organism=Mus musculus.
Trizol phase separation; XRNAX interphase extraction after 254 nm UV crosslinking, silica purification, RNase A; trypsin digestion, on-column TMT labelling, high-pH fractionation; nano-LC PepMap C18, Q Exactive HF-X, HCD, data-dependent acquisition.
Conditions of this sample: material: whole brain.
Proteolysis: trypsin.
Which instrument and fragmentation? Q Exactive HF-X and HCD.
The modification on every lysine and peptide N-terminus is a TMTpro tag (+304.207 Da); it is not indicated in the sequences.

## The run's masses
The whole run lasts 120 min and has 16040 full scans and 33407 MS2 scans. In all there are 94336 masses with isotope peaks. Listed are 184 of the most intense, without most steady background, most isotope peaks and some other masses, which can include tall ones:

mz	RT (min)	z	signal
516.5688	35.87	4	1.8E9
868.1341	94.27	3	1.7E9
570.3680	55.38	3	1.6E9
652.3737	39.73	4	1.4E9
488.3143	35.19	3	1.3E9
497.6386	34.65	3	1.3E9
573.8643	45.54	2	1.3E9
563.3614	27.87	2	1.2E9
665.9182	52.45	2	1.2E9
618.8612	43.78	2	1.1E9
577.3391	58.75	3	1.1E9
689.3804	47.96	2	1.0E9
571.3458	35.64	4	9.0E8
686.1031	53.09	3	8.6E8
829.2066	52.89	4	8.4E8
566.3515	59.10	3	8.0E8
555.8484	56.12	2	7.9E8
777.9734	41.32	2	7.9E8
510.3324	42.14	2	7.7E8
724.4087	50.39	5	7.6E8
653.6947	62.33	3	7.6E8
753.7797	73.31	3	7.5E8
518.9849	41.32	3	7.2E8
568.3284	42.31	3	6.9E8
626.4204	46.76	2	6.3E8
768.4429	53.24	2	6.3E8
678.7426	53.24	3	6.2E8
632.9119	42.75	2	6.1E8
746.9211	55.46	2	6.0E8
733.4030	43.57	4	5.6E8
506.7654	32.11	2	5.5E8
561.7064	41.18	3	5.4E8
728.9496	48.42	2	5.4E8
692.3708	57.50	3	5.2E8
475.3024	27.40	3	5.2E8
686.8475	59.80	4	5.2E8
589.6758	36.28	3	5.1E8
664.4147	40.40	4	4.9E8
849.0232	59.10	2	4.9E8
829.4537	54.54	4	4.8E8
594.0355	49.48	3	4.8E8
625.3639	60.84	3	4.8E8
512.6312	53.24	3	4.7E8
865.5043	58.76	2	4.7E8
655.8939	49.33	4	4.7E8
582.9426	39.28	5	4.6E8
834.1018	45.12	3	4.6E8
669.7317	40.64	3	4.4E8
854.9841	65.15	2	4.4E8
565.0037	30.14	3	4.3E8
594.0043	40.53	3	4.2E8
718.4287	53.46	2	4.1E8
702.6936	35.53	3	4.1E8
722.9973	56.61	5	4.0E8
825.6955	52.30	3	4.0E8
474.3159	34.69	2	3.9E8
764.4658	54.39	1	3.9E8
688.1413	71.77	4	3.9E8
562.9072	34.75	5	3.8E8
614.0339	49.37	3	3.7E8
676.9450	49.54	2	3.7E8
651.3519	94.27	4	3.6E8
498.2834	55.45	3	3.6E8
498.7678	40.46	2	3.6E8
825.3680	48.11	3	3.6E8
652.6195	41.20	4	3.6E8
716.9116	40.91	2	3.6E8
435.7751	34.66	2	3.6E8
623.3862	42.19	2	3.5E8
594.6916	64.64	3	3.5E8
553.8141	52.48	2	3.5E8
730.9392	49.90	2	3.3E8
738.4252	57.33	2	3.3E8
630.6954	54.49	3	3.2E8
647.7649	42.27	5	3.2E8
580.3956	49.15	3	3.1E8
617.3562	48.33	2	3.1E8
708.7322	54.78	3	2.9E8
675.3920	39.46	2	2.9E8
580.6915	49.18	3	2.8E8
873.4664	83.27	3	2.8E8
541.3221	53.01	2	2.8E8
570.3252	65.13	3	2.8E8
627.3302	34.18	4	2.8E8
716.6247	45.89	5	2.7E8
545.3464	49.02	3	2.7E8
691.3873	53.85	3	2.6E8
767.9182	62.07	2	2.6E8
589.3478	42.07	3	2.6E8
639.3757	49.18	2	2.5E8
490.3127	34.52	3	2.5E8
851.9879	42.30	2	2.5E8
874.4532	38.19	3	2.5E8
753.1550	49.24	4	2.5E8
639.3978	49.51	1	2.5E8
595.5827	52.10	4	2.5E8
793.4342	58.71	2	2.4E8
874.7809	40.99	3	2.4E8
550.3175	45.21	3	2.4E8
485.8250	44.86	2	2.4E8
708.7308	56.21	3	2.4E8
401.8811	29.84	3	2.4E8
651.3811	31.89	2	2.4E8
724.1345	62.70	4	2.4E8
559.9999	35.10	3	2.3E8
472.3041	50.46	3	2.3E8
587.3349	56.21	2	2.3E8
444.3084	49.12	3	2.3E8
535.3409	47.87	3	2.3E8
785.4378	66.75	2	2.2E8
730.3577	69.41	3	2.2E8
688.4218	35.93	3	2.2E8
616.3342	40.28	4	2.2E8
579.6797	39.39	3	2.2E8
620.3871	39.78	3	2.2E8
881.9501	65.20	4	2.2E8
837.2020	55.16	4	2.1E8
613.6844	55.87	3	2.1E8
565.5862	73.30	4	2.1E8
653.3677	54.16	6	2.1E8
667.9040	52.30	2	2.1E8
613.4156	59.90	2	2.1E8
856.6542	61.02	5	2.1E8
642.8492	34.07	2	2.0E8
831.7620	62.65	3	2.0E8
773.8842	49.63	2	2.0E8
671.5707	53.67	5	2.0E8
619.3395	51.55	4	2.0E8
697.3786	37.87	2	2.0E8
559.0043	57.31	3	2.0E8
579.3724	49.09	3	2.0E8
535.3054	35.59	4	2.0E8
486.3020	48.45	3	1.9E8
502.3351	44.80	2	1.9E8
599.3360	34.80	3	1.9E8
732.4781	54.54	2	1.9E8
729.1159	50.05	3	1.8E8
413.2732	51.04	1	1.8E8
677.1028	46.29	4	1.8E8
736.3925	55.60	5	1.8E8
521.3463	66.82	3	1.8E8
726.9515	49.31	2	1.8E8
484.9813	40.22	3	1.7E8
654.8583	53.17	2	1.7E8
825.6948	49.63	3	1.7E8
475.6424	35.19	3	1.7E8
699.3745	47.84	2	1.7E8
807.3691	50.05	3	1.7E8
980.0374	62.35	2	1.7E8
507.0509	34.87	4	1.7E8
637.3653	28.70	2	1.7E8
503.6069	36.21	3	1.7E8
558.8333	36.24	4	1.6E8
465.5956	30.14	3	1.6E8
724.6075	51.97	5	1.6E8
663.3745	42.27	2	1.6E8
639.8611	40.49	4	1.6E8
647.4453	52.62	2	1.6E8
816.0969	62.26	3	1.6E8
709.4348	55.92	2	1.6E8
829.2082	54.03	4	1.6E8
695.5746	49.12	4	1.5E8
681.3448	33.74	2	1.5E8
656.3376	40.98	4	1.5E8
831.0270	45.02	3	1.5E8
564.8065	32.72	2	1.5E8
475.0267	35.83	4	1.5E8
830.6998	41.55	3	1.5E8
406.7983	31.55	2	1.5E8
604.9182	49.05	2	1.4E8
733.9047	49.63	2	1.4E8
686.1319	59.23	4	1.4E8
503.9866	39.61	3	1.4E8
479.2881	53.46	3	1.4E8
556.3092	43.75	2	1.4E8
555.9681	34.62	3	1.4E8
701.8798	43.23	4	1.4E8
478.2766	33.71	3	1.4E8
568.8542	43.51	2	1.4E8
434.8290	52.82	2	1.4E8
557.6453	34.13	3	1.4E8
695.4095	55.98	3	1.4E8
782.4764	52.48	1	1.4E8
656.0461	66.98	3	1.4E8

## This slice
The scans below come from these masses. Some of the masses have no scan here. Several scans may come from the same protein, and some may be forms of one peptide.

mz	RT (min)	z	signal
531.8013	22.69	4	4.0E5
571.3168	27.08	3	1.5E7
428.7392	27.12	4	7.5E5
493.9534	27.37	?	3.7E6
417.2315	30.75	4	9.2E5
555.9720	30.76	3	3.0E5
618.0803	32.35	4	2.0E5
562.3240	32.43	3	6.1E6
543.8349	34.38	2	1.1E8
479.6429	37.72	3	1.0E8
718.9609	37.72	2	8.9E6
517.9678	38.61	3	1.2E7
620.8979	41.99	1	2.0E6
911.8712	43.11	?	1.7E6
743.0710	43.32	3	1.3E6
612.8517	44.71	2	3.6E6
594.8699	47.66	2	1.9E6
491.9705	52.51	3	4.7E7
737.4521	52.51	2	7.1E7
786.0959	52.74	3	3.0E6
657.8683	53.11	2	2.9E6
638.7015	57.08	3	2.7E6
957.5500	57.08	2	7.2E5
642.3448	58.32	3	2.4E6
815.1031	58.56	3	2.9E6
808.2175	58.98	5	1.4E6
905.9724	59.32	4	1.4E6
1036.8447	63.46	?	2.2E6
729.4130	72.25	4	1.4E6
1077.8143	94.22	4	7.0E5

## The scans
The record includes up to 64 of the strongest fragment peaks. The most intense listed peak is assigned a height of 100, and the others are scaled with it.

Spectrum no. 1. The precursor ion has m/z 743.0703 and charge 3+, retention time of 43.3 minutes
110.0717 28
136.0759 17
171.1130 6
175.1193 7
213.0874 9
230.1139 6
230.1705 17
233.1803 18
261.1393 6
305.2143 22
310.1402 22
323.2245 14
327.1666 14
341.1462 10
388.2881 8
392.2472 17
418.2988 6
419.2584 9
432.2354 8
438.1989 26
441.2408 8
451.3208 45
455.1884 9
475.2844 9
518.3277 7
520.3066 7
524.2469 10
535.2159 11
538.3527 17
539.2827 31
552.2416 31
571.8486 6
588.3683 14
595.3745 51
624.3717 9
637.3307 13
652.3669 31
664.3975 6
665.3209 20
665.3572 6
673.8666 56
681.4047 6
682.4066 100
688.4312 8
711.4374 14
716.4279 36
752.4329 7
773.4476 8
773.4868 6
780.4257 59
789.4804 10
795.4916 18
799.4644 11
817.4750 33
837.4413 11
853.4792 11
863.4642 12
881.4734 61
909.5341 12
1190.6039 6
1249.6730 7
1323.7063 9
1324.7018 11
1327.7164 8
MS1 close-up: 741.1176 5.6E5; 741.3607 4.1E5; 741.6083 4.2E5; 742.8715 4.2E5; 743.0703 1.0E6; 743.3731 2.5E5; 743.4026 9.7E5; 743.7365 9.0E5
Match: SM(ox)LQTPPDQNLSGSK
Certainty: confident, 99%
From: Serine/arginine repetitive matrix protein 2 (Srrm2, Q8BTI8)
Peak labels: 213.09 internal-PD, 230.11 internal-QT, 305.21 cleaved tag, 310.14 internal-PPD, 327.17 internal-QTP, 341.15 internal-PDQ, 392.25 b1, 438.20 internal-PPDQ, 451.32 y1, 455.19 internal-PDQN, 475.28 b2-CH4SO, 538.35 y2, 539.28 b2, 552.24 internal-PPDQN, 588.37 b3-CH4SO, 595.37 y3, 624.37 a3, 652.37 b3, 664.40 y4-H2O, 665.36 y10-NH3++, 673.87 y10++, 682.41 y4, 716.43 b4-CH4SO, 752.43 a4, 780.43 b4, 795.49 y5, 817.48 b5-CH4SO, 853.48 a5, 863.46 b5-H2O, 881.47 b5, 909.53 y6, 1190.60 b8, 1249.67 y9

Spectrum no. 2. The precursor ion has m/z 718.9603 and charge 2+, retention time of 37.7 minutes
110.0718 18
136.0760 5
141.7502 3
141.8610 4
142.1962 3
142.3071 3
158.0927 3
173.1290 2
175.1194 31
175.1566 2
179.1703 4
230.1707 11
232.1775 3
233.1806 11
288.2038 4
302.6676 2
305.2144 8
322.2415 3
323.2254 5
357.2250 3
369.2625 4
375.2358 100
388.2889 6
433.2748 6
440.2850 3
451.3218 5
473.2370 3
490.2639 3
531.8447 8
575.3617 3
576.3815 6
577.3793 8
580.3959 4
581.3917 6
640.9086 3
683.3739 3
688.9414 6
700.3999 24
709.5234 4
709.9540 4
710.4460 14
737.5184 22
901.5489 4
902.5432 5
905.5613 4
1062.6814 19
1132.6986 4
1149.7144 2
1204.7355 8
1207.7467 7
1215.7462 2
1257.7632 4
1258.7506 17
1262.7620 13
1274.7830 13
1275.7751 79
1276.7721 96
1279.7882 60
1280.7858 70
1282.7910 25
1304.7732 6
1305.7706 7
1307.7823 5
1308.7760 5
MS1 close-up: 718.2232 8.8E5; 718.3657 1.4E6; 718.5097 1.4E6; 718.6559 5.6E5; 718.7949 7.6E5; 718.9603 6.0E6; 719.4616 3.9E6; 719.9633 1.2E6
Match: KPIDSLR
Certainty: confident, 98%
From: Serine/arginine repetitive matrix protein 2 (Srrm2, Q8BTI8)
Peak labels: 158.09 y1-NH3, 175.12 y1, 288.20 y2, 305.21 cleaved tag, 357.23 y3-H2O, 375.24 y3, 473.24 y4-NH3, 490.26 y4, 531.84 b4++, 575.36 b5++, 683.37 y6-NH3, 700.40 y6, 709.52 a1, 709.95 p-H2O++, 710.45 p-NH3++, 737.52 b1, 1062.68 b4, 1132.70 b5-NH3, 1149.71 b5

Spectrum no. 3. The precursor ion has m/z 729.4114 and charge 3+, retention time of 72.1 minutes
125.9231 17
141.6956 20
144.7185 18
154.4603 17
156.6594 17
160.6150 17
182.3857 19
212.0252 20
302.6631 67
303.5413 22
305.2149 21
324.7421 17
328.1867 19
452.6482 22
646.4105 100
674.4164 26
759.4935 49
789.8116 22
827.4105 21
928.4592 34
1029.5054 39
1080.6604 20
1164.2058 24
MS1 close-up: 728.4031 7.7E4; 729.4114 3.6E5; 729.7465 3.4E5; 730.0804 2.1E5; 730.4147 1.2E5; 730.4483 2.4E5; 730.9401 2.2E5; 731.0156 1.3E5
Match: IVEIVDAITTTAQSHQR
Certainty: probable, 90%
From: ATP-dependent 6-phosphofructokinase, muscle type (Pfkm, P47857)
Peak labels: 305.21 cleaved tag, 328.19 internal-IVD, 646.41 b3, 759.49 b4, 827.41 y7, 928.46 y8, 1029.51 y9

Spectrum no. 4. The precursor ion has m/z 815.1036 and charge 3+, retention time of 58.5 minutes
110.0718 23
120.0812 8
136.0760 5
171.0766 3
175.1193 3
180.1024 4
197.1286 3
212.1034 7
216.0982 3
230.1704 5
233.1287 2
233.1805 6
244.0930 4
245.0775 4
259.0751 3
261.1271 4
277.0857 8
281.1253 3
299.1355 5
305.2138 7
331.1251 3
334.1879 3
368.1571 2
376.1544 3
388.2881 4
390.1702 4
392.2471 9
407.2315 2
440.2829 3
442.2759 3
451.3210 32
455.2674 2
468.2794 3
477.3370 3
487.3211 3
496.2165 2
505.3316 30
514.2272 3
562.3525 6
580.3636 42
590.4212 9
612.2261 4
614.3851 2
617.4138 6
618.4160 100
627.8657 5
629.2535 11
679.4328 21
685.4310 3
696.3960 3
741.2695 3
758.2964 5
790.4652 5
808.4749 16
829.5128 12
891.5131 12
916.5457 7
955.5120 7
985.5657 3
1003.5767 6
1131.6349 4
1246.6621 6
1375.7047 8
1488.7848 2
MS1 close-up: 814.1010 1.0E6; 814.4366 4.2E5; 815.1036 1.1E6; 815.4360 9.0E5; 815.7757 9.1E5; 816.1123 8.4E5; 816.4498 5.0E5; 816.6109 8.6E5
Match: SLLPNSSQDELM(ox)EVEK
Certainty: confident, 99%
From: Serine/arginine repetitive matrix protein 2 (Srrm2, Q8BTI8)
Peak labels: 212.10 internal-PN, 216.10 internal-SQ, 244.09 internal-QD, 245.08 internal-DE, 259.08 internal-M(ox)E-H2O, 261.13 internal-LM(ox), 277.09 internal-M(ox)E, 281.13 internal-PNS-H2O, 299.14 internal-PNS, 305.21 cleaved tag, 331.13 internal-SQD, 376.15 internal-M(ox)EV, 390.17 internal-ELM(ox), 392.25 b1, 451.32 y1, 477.34 a2, 487.32 b2-H2O, 505.33 b2, 514.23 internal-PNSSQ, 562.35 y2-H2O, 580.36 y2, 590.42 a3, 618.42 b3, 629.25 internal-PNSSQD, 679.43 y3, 790.47 y4-H2O, 808.47 y4, 829.51 b5, 891.51 y5-CH4SO, 916.55 b6, 955.51 y5, 985.57 b7-H2O, 1003.58 b7, 1131.63 b8, 1246.66 b9, 1375.70 b10, 1488.78 b11

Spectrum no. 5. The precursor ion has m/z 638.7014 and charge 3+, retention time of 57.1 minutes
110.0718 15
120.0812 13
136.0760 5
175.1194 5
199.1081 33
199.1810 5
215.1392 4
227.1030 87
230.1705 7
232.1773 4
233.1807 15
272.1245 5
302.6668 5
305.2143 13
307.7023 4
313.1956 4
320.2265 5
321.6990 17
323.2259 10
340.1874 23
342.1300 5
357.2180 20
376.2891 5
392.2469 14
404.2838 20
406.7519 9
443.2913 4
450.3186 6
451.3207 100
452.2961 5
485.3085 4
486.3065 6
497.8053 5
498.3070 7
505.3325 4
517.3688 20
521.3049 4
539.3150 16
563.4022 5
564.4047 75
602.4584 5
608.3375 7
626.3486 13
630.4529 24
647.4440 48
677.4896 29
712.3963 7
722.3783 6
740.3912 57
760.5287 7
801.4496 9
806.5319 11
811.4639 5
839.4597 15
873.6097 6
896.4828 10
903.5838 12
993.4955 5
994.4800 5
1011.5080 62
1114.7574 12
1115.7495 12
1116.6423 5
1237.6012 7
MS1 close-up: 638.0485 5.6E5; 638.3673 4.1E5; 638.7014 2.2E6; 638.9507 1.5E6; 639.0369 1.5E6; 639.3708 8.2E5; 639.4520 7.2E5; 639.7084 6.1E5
Match: SFSNVGDPEIIK
Certainty: confident, 99%
From: Nardilysin (Nrdc, Q8BHG1)
Peak labels: 120.08 F immonium, 199.11 internal-PE-CO, 227.10 internal-PE, 272.12 internal-VGD, 305.21 cleaved tag, 340.19 internal-PEI, 342.13 internal-DPE, 392.25 b1, 443.29 y5-H2O++, 451.32 y1, 452.30 y5++, 521.30 b2-H2O, 539.32 b2, 564.40 y2, 608.34 b3-H2O, 626.35 b3, 677.49 y3, 712.40 a4, 722.38 b4-H2O, 740.39 b4, 806.53 y4, 811.46 a5, 839.46 b5, 896.48 b6, 903.58 y5, 993.50 b7-H2O, 994.48 b7-NH3, 1011.51 b7, 1237.60 b9

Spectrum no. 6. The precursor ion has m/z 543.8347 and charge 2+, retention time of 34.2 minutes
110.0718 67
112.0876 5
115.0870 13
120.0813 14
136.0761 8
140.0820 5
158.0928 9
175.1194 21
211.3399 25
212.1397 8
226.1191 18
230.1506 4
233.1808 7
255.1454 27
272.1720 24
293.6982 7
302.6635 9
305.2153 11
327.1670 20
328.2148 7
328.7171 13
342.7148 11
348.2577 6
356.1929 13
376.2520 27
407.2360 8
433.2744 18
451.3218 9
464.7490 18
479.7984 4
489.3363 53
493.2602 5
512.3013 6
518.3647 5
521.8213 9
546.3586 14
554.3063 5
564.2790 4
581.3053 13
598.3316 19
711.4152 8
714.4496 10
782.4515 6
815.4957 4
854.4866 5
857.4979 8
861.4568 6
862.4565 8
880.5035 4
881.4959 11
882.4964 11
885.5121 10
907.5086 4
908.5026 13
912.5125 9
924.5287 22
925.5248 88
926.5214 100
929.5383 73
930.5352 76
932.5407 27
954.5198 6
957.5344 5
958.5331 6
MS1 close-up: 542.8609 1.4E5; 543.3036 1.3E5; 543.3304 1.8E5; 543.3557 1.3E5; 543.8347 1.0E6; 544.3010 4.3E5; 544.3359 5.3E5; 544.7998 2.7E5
Match: ALPQTPR
Certainty: confident, 99%
From: Serine/arginine repetitive matrix protein 2 (Srrm2, Q8BTI8)
Peak labels: 112.09 R-NH3 immonium, 158.09 y1-NH3, 175.12 y1, 255.15 y2-NH3, 272.17 y2, 305.22 cleaved tag, 327.17 internal-PQT, 348.26 a1, 356.19 y3-NH3, 376.25 b1, 489.34 b2, 581.31 y5-NH3, 598.33 y5, 711.42 y6, 714.45 b4, 815.50 b5

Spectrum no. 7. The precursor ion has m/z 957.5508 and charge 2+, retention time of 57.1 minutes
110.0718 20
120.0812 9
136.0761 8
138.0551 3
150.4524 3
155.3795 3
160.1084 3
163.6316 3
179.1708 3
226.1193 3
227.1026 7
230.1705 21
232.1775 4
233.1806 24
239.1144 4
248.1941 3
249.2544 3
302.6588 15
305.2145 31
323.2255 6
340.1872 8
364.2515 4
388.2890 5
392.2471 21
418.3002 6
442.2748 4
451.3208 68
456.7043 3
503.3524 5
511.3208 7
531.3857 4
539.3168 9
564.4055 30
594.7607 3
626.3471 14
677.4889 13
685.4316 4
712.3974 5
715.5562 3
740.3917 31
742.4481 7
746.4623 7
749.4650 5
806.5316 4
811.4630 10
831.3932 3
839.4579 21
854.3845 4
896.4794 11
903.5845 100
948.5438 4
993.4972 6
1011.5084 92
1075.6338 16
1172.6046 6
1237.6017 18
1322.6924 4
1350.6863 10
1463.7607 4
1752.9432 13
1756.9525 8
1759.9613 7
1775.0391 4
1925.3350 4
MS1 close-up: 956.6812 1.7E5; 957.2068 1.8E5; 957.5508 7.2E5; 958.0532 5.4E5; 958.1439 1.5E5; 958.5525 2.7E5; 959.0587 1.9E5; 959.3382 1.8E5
The same neutral mass as scan 5, at another charge and at about the same time. The peaks in common include that scan's b6, b7, b9, y1, y2, y3, y4 and y5.
Match: SFSNVGDPEIIK
Certainty: confident, 99%
From: Nardilysin (Nrdc, Q8BHG1)
Peak labels: 120.08 F immonium, 227.10 internal-PE, 305.21 cleaved tag, 340.19 internal-PEI, 364.25 a1, 392.25 b1, 451.32 y1, 511.32 a2, 539.32 b2, 564.41 y2, 626.35 b3, 677.49 y3, 712.40 a4, 740.39 b4, 806.53 y4, 811.46 a5, 839.46 b5, 896.48 b6, 903.58 y5, 948.54 p-H2O++, 993.50 b7-H2O, 1011.51 b7, 1075.63 y7, 1237.60 b9, 1322.69 a10, 1350.69 b10, 1463.76 b11

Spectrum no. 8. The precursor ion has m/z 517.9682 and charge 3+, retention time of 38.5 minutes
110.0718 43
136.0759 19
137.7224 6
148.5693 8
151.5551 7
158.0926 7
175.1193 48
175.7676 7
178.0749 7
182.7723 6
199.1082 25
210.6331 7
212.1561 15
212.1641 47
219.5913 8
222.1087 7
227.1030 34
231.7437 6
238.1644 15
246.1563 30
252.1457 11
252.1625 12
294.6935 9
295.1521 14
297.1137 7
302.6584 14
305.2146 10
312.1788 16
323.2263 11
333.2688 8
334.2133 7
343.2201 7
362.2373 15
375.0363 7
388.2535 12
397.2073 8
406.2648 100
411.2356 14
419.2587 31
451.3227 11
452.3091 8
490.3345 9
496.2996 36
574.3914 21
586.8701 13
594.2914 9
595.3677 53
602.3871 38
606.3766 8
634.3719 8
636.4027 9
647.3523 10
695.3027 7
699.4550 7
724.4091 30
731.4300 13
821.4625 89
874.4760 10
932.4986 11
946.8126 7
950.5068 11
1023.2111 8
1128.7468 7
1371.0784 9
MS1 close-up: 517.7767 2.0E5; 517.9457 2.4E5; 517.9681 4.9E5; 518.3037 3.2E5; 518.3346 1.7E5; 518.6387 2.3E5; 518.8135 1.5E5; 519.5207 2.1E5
Match: TPVEPEVAIHR
Certainty: confident, 99%
From: Small ribosomal subunit protein uS10 (Rps20, P60867)
Peak labels: 110.07 H immonium, 158.09 y1-NH3, 175.12 y1, 199.11 internal-EP-CO, 227.10 internal-EP, 295.15 y2-NH3, 305.21 cleaved tag, 312.18 y2, 397.21 internal-PEVA, 406.26 b1, 411.24 y7++, 496.30 y4, 574.39 a3, 595.37 y5, 602.39 b3, 647.35 internal-PEVAIH, 724.41 y6, 731.43 b4, 821.46 y7, 932.50 y8-H2O, 950.51 y8

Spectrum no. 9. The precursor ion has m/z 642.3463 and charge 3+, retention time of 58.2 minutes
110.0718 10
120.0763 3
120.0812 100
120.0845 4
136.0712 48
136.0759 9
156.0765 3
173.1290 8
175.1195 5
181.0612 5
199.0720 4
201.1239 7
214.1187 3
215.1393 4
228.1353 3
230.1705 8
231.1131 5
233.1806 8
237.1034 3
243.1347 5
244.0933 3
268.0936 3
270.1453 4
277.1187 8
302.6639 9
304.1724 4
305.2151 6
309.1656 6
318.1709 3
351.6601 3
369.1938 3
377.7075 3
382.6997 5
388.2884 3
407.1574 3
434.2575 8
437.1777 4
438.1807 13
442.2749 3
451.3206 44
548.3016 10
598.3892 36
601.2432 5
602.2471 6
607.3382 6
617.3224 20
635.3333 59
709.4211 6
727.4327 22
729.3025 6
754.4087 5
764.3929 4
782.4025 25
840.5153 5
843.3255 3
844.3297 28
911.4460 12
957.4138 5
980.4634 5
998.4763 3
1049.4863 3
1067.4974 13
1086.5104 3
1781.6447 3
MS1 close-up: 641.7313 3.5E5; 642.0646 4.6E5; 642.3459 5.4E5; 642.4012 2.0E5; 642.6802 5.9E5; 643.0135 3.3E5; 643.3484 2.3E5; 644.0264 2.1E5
Match: ENSFESSLEFK
Certainty: confident, 99%
From: Serine/arginine repetitive matrix protein 2 (Srrm2, Q8BTI8)
Peak labels: 120.08 F immonium, 173.13 internal-SL-CO, 201.12 internal-SL, 215.14 internal-LE-CO, 243.13 internal-LE, 277.12 internal-FE, 305.22 cleaved tag, 434.26 b1, 451.32 y1, 548.30 b2, 598.39 y2, 607.34 a3, 617.32 b3-H2O, 635.33 b3, 709.42 y3-H2O, 727.43 y3, 754.41 a4, 764.39 b4-H2O, 782.40 b4, 840.52 y4, 911.45 b5, 980.46 b6-H2O, 998.48 b6, 1067.50 b7-H2O

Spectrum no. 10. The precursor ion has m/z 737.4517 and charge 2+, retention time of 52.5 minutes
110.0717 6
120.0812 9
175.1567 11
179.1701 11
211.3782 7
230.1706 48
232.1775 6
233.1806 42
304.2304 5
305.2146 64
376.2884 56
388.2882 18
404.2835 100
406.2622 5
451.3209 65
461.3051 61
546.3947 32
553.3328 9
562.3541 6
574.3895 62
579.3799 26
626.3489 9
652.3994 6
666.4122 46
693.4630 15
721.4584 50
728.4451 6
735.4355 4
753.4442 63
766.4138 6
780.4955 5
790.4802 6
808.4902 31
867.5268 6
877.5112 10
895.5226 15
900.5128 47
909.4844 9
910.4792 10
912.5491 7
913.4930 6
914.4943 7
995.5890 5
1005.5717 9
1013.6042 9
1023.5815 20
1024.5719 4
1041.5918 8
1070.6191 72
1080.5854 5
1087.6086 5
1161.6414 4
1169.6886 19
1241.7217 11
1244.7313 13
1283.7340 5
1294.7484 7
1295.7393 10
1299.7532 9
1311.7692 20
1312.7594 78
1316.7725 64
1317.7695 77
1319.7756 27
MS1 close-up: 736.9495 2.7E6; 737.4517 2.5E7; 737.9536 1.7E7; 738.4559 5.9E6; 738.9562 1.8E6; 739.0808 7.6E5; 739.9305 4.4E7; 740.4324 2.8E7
Match: VGLFSSQK
Certainty: confident, 99%
From: Serine/arginine repetitive matrix protein 2 (Srrm2, Q8BTI8)
Peak labels: 120.08 F immonium, 305.21 cleaved tag, 376.29 a1, 404.28 b1, 451.32 y1, 461.31 b2, 546.39 a3, 562.35 y2-NH3, 574.39 b3, 579.38 y2, 666.41 y3, 693.46 a4, 721.46 b4, 728.45 p-H2O++, 735.44 y4-H2O, 753.44 y4, 780.50 a5, 790.48 b5-H2O, 808.49 b5, 867.53 a6, 877.51 b6-H2O, 895.52 b6, 900.51 y5, 995.59 y6-H2O, 1005.57 b7-H2O, 1013.60 y6, 1023.58 b7, 1070.62 y7

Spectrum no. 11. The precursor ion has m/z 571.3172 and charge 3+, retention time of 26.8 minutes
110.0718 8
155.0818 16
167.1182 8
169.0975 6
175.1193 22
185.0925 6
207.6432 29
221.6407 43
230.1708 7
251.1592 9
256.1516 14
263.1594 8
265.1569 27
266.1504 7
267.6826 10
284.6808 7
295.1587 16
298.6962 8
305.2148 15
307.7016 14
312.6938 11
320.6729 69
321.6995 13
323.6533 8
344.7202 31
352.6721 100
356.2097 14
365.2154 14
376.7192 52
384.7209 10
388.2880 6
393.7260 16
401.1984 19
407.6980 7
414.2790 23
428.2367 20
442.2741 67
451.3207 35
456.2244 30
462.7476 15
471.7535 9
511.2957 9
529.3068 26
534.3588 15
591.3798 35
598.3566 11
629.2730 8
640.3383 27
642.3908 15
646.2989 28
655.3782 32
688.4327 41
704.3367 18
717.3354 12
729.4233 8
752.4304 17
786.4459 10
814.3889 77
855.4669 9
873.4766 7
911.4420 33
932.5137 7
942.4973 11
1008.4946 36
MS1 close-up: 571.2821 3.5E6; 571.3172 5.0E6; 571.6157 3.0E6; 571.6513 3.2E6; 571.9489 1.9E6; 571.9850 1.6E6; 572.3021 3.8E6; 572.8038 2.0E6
Match: HSLSGSSPGM(ox)K
Certainty: confident, 99%
From: Serine/arginine repetitive matrix protein 2 (Srrm2, Q8BTI8)
Peak labels: 110.07 H immonium, 221.64 b1++, 256.15 b2-H2O++, 265.16 b2++, 305.21 cleaved tag, 312.69 b3-H2O++, 321.70 b3++, 344.72 y4-CH4SO++, 356.21 b4-H2O++, 365.22 b4++, 376.72 y4++, 384.72 b5-H2O++, 393.73 b5++, 414.28 a1, 428.24 b6-H2O++, 442.27 b1, 451.32 y1, 471.75 b7-H2O++, 511.30 b2-H2O, 529.31 b2, 534.36 y2-CH4SO, 591.38 y3-CH4SO, 598.36 y2, 642.39 b3, 655.38 y3, 688.43 y4-CH4SO, 729.42 b4, 752.43 y4, 786.45 b5, 855.47 b6-H2O, 873.48 b6, 942.50 b7-H2O
Likely interfering peptide: HM(ox)DPPPAPMQDR (3+), giving 175.12 y1, 646.30 y5, 704.34 b3, 717.34 y6, 814.39 y7, 911.44 y8, 1008.49 y9

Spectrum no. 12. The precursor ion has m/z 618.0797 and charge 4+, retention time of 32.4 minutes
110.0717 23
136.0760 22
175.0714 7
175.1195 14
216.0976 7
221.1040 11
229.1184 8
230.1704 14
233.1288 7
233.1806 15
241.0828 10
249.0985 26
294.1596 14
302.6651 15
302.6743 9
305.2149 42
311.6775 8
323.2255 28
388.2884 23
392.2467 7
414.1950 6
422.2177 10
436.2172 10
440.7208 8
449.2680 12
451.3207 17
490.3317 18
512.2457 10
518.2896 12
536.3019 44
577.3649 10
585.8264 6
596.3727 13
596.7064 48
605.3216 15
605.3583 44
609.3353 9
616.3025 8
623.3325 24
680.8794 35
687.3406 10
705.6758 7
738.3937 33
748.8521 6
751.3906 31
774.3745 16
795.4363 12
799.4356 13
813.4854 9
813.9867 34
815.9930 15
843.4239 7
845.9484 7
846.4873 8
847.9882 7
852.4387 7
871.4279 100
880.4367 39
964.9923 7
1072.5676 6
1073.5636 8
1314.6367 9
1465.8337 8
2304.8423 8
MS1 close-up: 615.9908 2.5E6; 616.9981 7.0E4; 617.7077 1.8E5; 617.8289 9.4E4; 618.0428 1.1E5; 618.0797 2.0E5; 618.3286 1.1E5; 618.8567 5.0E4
Match: SGSSQELDGKPSASPQER with an M+1 precursor
Certainty: confident, 99%
From: Serine/arginine repetitive matrix protein 2 (Srrm2, Q8BTI8)
Peak labels: 175.07 internal-SS, 175.12 y1, 216.10 internal-SQ, 229.12 internal-LD, 305.21 cleaved tag, 392.25 b1, 436.22 y8++, 449.27 b2, 490.33 internal-GK, 512.25 y4-NH3, 518.29 b3-H2O, 536.30 b3, 605.32 b4-H2O, 605.36 internal-DGK, 616.30 y5, 623.33 b4, 680.88 y10++, 687.34 y6, 738.39 y11++, 751.39 b5, 774.37 y7, 799.44 b10++, 852.44 a6, 871.43 y8, 880.44 b6

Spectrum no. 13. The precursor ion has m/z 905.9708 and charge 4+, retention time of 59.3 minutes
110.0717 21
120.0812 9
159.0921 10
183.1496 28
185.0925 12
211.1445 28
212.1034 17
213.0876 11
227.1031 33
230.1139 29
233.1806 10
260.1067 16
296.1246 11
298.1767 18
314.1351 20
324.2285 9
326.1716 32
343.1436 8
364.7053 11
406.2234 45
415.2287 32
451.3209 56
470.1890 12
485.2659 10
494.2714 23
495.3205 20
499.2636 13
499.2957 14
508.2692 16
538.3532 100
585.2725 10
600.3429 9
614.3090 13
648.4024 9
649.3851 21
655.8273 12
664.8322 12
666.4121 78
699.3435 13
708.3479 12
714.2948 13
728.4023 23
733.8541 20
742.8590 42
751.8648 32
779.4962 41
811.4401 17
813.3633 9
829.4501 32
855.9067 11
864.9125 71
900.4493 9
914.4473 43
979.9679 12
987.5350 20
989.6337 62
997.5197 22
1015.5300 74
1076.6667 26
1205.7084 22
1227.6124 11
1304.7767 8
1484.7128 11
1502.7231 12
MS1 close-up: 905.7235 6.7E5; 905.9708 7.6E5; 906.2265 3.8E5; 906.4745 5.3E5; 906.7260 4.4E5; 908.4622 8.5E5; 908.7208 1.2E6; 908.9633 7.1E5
Match: GHTQTWPDTSSPEVMQTQVESPLLQSK with an M+1 precursor
Certainty: likely, 75%
Runners-up: GHTQTWPDTSSPEVMQ(deam)TQVESPLLQSK, unlikely, 10%; GHTQTWPDTSSPEVMQTQ(deam)VESPLLQSK, unlikely, 10%
The 1 Da shift has two readings: isotope or deamidation.
From: Serine/arginine repetitive matrix protein 2 (Srrm2, Q8BTI8)
Peak labels (first sequence): 110.07 H immonium, 159.09 W immonium, 183.15 internal-PL-CO, 185.09 internal-SP, 211.14 internal-PL, 212.10 internal-TQ-H2O, 213.09 internal-PD, 227.10 internal-PE, 230.11 internal-TQ, 260.11 internal-MQ, 296.12 internal-PDT-H2O, 298.18 internal-SPL, 314.14 internal-PDT, 324.23 internal-PLL, 326.17 internal-PEV, 364.71 b4++, 406.22 b5-H2O++, 415.23 b5++, 451.32 y1, 495.32 y6++, 499.26 b6-H2O++, 499.30 b2, 508.27 b6++, 538.35 y2, 585.27 internal-PEVMQ, 600.34 b3, 614.31 b8++, 648.40 y3-H2O, 649.39 y3-NH3, 655.83 b9-H2O++, 664.83 b9++, 666.41 y3, 699.34 b10-H2O++, 708.35 b10++, 728.40 b4, 742.86 b11-H2O++, 751.86 b11++, 779.50 y4, 811.44 b5-H2O, 829.45 b5, 855.91 b13-H2O++, 864.91 b13++, 914.45 b14++, 979.97 b15++, 987.54 a6, 989.63 y6, 997.52 b6-H2O, 1015.53 b6, 1076.67 y7, 1205.71 y8, 1227.61 b8, 1304.78 y9, 1484.71 b11-H2O, 1502.72 b11

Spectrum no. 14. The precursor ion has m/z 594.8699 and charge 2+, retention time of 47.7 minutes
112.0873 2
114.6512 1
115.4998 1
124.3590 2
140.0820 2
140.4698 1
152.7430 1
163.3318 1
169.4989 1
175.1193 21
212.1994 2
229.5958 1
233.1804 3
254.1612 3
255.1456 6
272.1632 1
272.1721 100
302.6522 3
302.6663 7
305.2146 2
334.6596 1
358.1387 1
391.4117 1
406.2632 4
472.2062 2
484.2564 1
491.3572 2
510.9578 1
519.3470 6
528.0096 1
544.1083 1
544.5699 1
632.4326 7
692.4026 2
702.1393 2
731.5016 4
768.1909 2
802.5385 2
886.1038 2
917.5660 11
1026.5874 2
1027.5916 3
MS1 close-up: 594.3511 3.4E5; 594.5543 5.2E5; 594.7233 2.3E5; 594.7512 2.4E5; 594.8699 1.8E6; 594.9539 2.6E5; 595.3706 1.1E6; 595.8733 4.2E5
Match: TLLVADPR
Certainty: confident, 99%
From: Small ribosomal subunit protein uS9 (Rps16, P14131)
Peak labels: 112.09 R-NH3 immonium, 175.12 y1, 254.16 y2-H2O, 255.15 y2-NH3, 272.17 y2, 305.21 cleaved tag, 406.26 b1, 491.36 a2, 519.35 b2, 632.43 b3, 731.50 b4, 802.54 b5, 917.57 b6

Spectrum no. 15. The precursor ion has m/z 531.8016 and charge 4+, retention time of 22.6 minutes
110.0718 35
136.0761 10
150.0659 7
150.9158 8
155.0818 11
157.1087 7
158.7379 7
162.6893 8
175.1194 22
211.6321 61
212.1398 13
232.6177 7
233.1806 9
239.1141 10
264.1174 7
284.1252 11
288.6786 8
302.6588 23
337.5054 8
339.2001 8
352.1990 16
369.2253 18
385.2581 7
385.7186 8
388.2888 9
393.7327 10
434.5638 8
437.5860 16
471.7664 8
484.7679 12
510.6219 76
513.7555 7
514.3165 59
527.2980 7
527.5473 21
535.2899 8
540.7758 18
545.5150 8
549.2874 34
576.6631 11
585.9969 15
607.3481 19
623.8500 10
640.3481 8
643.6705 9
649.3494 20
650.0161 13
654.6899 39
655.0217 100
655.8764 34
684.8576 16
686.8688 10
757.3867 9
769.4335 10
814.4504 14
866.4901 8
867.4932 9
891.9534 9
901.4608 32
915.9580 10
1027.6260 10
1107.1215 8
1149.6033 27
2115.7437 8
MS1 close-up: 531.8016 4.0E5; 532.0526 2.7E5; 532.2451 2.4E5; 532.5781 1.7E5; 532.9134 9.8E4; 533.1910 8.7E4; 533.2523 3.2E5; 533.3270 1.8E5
Match: RDTHPGEPEKPPR
Certainty: confident, 99%
From: Myelin expression factor 2 (Myef2, Q8C854)
Peak labels: 110.07 H immonium, 157.11 y1-H2O, 175.12 y1, 284.13 internal-PGE, 288.68 b2++, 339.20 b3++, 352.20 y3-NH3, 369.23 y3, 437.59 y9+++, 484.77 b6++, 514.32 y6++, 527.30 p-H2O++++, 527.55 p-NH3++++, 540.78 b7-NH3++, 549.29 b7++, 586.00 b10+++, 607.35 y8++, 655.88 y9++, 814.45 b4, 1027.63 y6

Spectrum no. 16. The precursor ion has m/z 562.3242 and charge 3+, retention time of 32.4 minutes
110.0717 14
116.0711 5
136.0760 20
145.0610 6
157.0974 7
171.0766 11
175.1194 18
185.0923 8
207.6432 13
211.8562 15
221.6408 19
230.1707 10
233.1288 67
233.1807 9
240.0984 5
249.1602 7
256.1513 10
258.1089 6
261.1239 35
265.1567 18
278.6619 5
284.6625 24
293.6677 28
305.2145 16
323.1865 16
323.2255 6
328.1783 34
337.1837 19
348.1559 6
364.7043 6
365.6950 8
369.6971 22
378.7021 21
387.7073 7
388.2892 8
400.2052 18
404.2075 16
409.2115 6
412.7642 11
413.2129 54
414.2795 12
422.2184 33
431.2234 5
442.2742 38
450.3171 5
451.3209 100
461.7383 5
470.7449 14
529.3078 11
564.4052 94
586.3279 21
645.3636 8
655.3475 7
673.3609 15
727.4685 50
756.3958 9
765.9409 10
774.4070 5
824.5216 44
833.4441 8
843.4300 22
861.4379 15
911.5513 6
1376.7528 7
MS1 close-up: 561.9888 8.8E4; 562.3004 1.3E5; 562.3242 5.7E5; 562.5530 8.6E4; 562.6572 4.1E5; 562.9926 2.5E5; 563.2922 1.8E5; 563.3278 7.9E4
Match: HSGSTSPYLK
Certainty: confident, 99%
From: Serine/arginine repetitive matrix protein 2 (Srrm2, Q8BTI8)
Peak labels: 110.07 H immonium, 136.08 Y immonium, 145.06 internal-SG, 157.10 internal-SP-CO, 185.09 internal-SP, 221.64 b1++, 233.13 internal-PY-CO, 256.15 b2-H2O++, 261.12 internal-PY, 265.16 b2++, 284.66 b3-H2O++, 293.67 b3++, 305.21 cleaved tag, 328.18 b4-H2O++, 337.18 b4++, 348.16 internal-SPY, 378.70 b5-H2O++, 387.71 b5++, 412.76 y4++, 414.28 a1, 422.22 b6-H2O++, 431.22 b6++, 442.27 b1, 451.32 y1, 470.74 b7-H2O++, 529.31 b2, 564.41 y2, 586.33 b3, 645.36 a4, 655.35 b4-H2O, 673.36 b4, 727.47 y3, 756.40 b5-H2O, 774.41 b5, 824.52 y4, 833.44 a6, 843.43 b6-H2O, 861.44 b6, 911.55 y5

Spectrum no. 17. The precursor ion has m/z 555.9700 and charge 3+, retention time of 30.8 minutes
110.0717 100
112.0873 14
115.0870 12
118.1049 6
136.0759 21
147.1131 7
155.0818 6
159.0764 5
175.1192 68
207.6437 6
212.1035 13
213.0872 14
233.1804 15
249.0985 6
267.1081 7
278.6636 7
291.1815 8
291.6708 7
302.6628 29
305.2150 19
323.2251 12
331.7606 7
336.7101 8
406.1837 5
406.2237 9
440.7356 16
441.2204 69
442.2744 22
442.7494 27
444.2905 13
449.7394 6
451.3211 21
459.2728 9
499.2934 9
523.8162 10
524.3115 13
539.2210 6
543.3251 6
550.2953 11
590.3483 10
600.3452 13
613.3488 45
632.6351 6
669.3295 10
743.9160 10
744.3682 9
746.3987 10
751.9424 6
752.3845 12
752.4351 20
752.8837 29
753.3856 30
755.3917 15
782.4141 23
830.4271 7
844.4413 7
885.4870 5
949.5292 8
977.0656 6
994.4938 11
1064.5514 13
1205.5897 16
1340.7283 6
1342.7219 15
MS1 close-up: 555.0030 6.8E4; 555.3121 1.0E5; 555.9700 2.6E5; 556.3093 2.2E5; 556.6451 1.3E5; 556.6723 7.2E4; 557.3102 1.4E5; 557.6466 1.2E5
Match: RPNPDILDHER
Certainty: probable, 90%
From: Serine/arginine repetitive matrix protein 2 (Srrm2, Q8BTI8)
Peak labels: 110.07 H immonium, 112.09 R-NH3 immonium, 175.12 y1, 212.10 internal-PN, 213.09 internal-PD, 249.10 internal-HE-H2O, 267.11 internal-HE, 305.22 cleaved tag, 336.71 b3++, 441.22 y3, 442.75 b5++, 499.29 b6++, 539.22 y4-NH3, 550.30 p-NH3+++, 613.35 b8++, 669.33 y5, 746.40 b10++, 752.44 b4-NH3, 782.41 y6, 994.49 y8, 1205.59 y10

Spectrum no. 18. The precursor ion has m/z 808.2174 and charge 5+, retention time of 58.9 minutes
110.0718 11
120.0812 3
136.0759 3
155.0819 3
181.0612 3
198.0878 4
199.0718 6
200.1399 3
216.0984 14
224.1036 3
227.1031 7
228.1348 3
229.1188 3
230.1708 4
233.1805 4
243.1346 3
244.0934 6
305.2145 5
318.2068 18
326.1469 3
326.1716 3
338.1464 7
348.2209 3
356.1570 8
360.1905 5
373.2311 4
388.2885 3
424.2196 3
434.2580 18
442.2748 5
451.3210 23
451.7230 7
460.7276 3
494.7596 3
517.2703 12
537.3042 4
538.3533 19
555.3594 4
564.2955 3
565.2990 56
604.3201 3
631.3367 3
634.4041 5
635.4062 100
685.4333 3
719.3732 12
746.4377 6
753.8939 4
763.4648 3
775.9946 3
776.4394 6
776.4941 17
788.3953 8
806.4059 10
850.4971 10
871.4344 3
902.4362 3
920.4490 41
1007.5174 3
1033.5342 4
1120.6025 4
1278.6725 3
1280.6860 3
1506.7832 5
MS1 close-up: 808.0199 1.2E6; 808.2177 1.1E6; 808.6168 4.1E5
Match: EMPGSNIESSPEVEERPAVLSALDQSQSQPSK with an M+2 precursor
Certainty: likely, 70%
Runners-up: EMPGSNIESSPEVEERPAVLSALDQSQ(deam)SQPSK with an M+1 precursor, unlikely, 10%; EMPGSNIESSPEVEERPAVLSALDQ(deam)SQSQPSK with an M+1 precursor, unlikely, 10%
The 1 Da shift has two readings: isotope or deamidation.
From: Serine/arginine repetitive matrix protein 2 (Srrm2, Q8BTI8)
Peak labels (first sequence): 155.08 internal-PG, 198.09 internal-QS-H2O, 200.14 internal-NI-CO, 216.10 internal-QS, 227.10 internal-PE, 228.13 internal-NI, 229.12 internal-EV, 243.13 internal-IE, 244.09 internal-DQ, 305.21 cleaved tag, 318.21 y3++, 326.17 internal-PEV, 356.16 internal-PGSN, 373.23 y4-H2O++, 434.26 b1, 451.32 y1, 537.30 a2, 538.35 y2, 565.30 b2, 635.41 y3, 719.37 b4, 746.44 y4-NH3, 763.46 y4, 788.40 b5-H2O, 806.41 b5, 850.50 y5, 902.44 b6-H2O, 920.45 b6, 1033.53 b7

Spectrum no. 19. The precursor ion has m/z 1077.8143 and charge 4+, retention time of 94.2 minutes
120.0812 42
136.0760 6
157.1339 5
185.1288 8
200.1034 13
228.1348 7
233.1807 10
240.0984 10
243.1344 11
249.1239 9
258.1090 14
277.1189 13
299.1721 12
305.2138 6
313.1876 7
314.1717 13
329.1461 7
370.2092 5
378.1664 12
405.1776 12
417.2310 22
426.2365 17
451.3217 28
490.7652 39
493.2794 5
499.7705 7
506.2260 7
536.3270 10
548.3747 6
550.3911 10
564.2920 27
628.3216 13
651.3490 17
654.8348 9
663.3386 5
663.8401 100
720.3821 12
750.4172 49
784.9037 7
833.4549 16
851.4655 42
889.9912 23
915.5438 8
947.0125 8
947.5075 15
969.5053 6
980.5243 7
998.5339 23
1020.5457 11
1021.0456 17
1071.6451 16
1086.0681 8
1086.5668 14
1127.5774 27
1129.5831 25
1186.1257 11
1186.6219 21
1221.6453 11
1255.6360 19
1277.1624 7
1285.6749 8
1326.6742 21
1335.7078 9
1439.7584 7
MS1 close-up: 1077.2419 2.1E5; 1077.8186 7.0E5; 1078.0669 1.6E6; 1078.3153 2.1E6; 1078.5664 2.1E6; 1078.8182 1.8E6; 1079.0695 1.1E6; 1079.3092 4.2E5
Match: GMGTVTFEQAIEAVQAISMFNGQFLFDRPMHVK
Certainty: confident, 99%
From: Myelin expression factor 2 (Myef2, Q8C854)
Peak labels: 120.08 F immonium, 157.13 internal-AI-CO, 185.13 internal-AI, 200.10 internal-QA, 228.13 internal-VQ, 240.10 internal-EQ-H2O, 243.13 internal-IE, 249.12 internal-TF, 258.11 internal-EQ, 277.12 internal-FE, 299.17 internal-AVQ, 305.21 cleaved tag, 313.19 internal-QAI, 314.17 internal-AIE, 329.15 internal-EQA, 370.21 internal-AVQA, 378.17 internal-TFE, 405.18 internal-FEQ, 451.32 y1, 493.28 b2, 506.23 internal-TFEQ, 536.33 y6++, 550.39 y2, 651.35 b4, 750.42 b5, 833.45 b6-H2O, 851.47 b6, 889.99 y12++, 915.54 y5, 947.01 y13++, 947.51 y13++ isotope, 980.52 b7-H2O, 998.53 b7, 1020.55 y14++, 1021.05 y14++ isotope, 1071.65 y6, 1086.07 y15++, 1086.57 y15++ isotope, 1127.58 b8, 1129.58 y16++, 1186.13 y17++, 1186.62 y17++ isotope, 1221.65 y18++, 1255.64 b9, 1277.16 y19-NH3++, 1285.67 y19++, 1326.67 b10, 1439.76 b11

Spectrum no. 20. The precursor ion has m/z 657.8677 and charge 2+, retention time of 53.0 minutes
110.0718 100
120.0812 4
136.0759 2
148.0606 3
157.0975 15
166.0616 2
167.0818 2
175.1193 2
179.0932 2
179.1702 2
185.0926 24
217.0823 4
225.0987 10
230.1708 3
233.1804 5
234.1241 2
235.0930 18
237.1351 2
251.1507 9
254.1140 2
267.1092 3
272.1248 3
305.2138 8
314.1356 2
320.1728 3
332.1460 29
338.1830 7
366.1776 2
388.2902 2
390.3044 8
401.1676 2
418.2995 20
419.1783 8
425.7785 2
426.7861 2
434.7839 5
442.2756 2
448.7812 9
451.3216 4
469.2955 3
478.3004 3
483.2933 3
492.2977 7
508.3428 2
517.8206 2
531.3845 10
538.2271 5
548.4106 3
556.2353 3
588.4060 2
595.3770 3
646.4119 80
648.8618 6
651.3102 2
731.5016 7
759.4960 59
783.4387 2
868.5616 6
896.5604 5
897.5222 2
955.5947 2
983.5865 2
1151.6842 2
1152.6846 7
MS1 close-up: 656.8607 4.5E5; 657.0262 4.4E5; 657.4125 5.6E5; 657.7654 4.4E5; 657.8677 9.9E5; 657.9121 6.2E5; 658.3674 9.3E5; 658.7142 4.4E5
Match: LIDLHSPSE
Certainty: confident, 99%
From: Small ribosomal subunit protein uS10 (Rps20, P60867)
Peak labels: 110.07 H immonium, 148.06 y1, 157.10 internal-SP-CO, 167.08 internal-SP-H2O, 185.09 internal-SP, 217.08 y2-H2O, 225.10 internal-HS, 235.09 y2, 251.15 internal-LH, 254.11 internal-SPS-H2O, 272.12 internal-SPS, 305.21 cleaved tag, 314.14 y3-H2O, 320.17 internal-LHS-H2O, 332.15 y3, 338.18 internal-LHS, 366.18 internal-DLH, 390.30 a1, 401.17 y4-H2O, 418.30 b1, 419.18 y4, 448.78 b5++, 483.29 b6-H2O++, 492.30 b6++, 531.38 b2, 538.23 y5-H2O, 556.24 y5, 646.41 b3, 648.86 p-H2O++, 651.31 y6-H2O, 731.50 a4, 759.50 b4, 868.56 a5, 896.56 b5, 955.59 a6, 983.59 b6

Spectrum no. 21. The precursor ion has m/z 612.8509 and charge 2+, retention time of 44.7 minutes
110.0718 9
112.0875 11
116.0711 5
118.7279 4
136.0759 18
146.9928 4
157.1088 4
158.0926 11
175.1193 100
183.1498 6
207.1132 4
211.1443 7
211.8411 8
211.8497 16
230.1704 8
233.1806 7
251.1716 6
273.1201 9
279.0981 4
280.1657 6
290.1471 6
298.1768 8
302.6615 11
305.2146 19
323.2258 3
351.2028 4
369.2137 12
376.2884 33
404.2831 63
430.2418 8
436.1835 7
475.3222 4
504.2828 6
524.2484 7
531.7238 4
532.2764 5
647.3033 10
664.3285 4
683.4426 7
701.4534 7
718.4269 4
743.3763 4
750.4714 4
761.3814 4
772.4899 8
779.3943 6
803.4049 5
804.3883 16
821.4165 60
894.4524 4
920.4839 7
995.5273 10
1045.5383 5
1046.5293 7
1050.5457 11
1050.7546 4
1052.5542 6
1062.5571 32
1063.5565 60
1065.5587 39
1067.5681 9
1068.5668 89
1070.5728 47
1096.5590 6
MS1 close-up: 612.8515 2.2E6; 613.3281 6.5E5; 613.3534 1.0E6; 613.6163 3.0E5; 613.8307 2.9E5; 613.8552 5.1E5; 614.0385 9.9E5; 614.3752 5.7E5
Match: VPLSAYDR
Certainty: confident, 98%
From: Serine/arginine repetitive matrix protein 2 (Srrm2, Q8BTI8)
Peak labels: 112.09 R-NH3 immonium, 136.08 Y immonium, 157.11 y1-H2O, 158.09 y1-NH3, 175.12 y1, 273.12 y2-NH3, 280.17 internal-PLS-H2O, 290.15 y2, 298.18 internal-PLS, 305.21 cleaved tag, 369.21 internal-PLSA, 376.29 a1, 404.28 b1, 436.18 y3-NH3, 524.25 y4, 532.28 internal-PLSAY, 647.30 internal-PLSAYD, 683.44 b4-H2O, 701.45 b4, 772.49 b5, 803.40 y7-H2O, 804.39 y7-NH3, 821.42 y7

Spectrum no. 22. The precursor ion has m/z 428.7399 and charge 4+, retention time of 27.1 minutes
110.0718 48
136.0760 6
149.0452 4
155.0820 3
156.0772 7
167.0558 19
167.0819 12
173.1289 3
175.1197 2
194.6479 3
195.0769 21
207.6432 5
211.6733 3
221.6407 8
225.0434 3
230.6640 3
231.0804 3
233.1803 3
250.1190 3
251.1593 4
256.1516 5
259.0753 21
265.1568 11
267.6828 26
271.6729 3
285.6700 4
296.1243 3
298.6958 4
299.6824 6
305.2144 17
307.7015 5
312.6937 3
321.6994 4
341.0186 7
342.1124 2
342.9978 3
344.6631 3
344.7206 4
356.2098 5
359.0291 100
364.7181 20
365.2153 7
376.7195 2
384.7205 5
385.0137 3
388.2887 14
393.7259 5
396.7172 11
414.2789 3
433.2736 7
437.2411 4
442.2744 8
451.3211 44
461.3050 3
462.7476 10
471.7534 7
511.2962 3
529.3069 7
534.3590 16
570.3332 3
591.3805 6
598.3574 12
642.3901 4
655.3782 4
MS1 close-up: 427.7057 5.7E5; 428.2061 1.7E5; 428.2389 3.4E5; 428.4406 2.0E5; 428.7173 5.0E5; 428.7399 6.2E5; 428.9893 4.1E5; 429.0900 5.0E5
The same neutral mass as scan 11, at another charge and at about the same time. Shared peaks include scan 11's b3, b3++, b4++, b5++, y1, y2, y3 and y4++.
Match: HSLSGSSPGM(ox)K
Certainty: confident, 99%
From: Serine/arginine repetitive matrix protein 2 (Srrm2, Q8BTI8)
Peak labels: 110.07 H immonium, 221.64 b1++, 256.15 b2-H2O++, 265.16 b2++, 267.68 y2-CH4SO++, 299.68 y2++, 305.21 cleaved tag, 312.69 b3-H2O++, 321.70 b3++, 344.72 y4-CH4SO++, 356.21 b4-H2O++, 365.22 b4++, 376.72 y4++, 384.72 b5-H2O++, 393.73 b5++, 414.28 a1, 437.24 b6++, 442.27 b1, 451.32 y1, 471.75 b7-H2O++, 511.30 b2-H2O, 529.31 b2, 534.36 y2-CH4SO, 591.38 y3-CH4SO, 598.36 y2, 642.39 b3, 655.38 y3

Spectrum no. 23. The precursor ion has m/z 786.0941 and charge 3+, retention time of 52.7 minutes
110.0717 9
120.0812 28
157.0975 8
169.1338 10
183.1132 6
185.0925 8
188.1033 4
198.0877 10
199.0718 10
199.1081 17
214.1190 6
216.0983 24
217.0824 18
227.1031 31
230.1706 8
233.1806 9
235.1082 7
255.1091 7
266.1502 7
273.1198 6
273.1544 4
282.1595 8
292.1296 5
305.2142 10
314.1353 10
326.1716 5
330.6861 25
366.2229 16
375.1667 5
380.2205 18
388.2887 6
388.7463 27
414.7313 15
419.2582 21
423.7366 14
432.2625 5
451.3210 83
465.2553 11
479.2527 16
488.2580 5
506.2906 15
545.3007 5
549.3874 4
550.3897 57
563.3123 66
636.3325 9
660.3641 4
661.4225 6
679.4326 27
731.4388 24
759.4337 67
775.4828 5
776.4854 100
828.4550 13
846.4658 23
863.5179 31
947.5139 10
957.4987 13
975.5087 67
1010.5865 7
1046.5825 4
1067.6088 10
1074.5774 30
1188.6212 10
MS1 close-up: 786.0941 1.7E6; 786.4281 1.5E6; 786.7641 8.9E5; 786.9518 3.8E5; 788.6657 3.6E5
Match: NSGPVSEVNTGFSPEVK
Certainty: confident, 99%
From: Serine/arginine repetitive matrix protein 2 (Srrm2, Q8BTI8)
Peak labels: 120.08 F immonium, 157.10 internal-SP-CO, 185.09 internal-SP, 188.10 internal-NT-CO, 198.09 internal-NT-H2O, 199.07 internal-SE-H2O, 199.11 internal-PE-CO, 214.12 internal-VN, 216.10 internal-NT, 217.08 internal-SE, 227.10 internal-PE, 235.11 internal-FS, 255.11 internal-NTG-H2O, 273.12 internal-NTG, 292.13 internal-GFS, 305.21 cleaved tag, 314.14 internal-SPE, 326.17 internal-PEV, 388.75 y4++, 419.26 b1, 432.26 y5++, 451.32 y1, 506.29 b2, 545.30 b3-H2O, 550.39 y2, 563.31 b3, 660.36 b4, 661.42 y3-H2O, 679.43 y3, 731.44 a5, 759.43 b5, 776.49 y4, 828.46 b6-H2O, 846.47 b6, 863.52 y5, 947.51 a7, 957.50 b7-H2O, 975.51 b7, 1010.59 y6, 1046.58 a8, 1067.61 y7, 1074.58 b8, 1188.62 b9

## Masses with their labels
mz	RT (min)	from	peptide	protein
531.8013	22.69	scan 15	RDTHPGEPEKPPR	Myef2
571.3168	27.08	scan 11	HSLSGSSPGM(ox)K	Srrm2
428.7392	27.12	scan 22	HSLSGSSPGM(ox)K	Srrm2
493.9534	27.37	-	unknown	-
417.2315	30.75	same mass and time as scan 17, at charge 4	RPNPDILDHER	Srrm2
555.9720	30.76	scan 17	RPNPDILDHER	Srrm2
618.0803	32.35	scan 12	SGSSQELDGKPSASPQER with an M+1 precursor	Srrm2
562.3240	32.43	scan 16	HSGSTSPYLK	Srrm2
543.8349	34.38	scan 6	ALPQTPR	Srrm2
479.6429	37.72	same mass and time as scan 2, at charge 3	KPIDSLR	Srrm2
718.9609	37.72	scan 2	KPIDSLR	Srrm2
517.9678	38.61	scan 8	TPVEPEVAIHR	Rps20
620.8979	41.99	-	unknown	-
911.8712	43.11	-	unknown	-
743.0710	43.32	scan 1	SM(ox)LQTPPDQNLSGSK	Srrm2
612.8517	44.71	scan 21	VPLSAYDR	Srrm2
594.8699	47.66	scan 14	TLLVADPR	Rps16
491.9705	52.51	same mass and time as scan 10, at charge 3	VGLFSSQK	Srrm2
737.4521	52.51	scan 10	VGLFSSQK	Srrm2
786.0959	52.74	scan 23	NSGPVSEVNTGFSPEVK	Srrm2
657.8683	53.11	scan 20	LIDLHSPSE	Rps20
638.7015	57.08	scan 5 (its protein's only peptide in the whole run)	SFSNVGDPEIIK	Nrdc (rests on one peptide)
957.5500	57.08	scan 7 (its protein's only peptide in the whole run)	SFSNVGDPEIIK	Nrdc (rests on one peptide)
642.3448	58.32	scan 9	ENSFESSLEFK	Srrm2
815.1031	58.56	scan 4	SLLPNSSQDELM(ox)EVEK	Srrm2
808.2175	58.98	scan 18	EMPGSNIESSPEVEERPAVLSALDQSQSQPSK with an M+2 precursor (uncertain)	Srrm2
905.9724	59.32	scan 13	GHTQTWPDTSSPEVMQTQVESPLLQSK with an M+1 precursor (uncertain)	Srrm2
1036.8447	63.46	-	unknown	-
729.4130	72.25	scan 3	IVEIVDAITTTAQSHQR	Pfkm
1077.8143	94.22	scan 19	GMGTVTFEQAIEAVQAISMFNGQFLFDRPMHVK	Myef2

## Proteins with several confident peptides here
- Scans 1, 2, 4, 6, 9, 10, 11, 12, 13, 16, 17, 18, 21, 22 and 23: 14 peptides of Serine/arginine repetitive matrix protein 2 (Srrm2, Q8BTI8). These scans cover residues 52-62, 959-983, 1028-1054, 1188-1203, 1221-1252, 1282-1309, 1350-1357, 1413-1423, 1444-1450, 1495-1512, 2338-2345 and 2634-2640 of its 2703 residues.
- Scans 8 and 20: 2 peptides of Small ribosomal subunit protein uS10 (Rps20, P60867). These scans cover residues 9-19 and 88-96 of its 119 residues.
- Scans 15 and 19: 2 peptides of Myelin expression factor 2 (Myef2, Q8C854). These scans cover residues 25-37 and 265-297 of its 591 residues.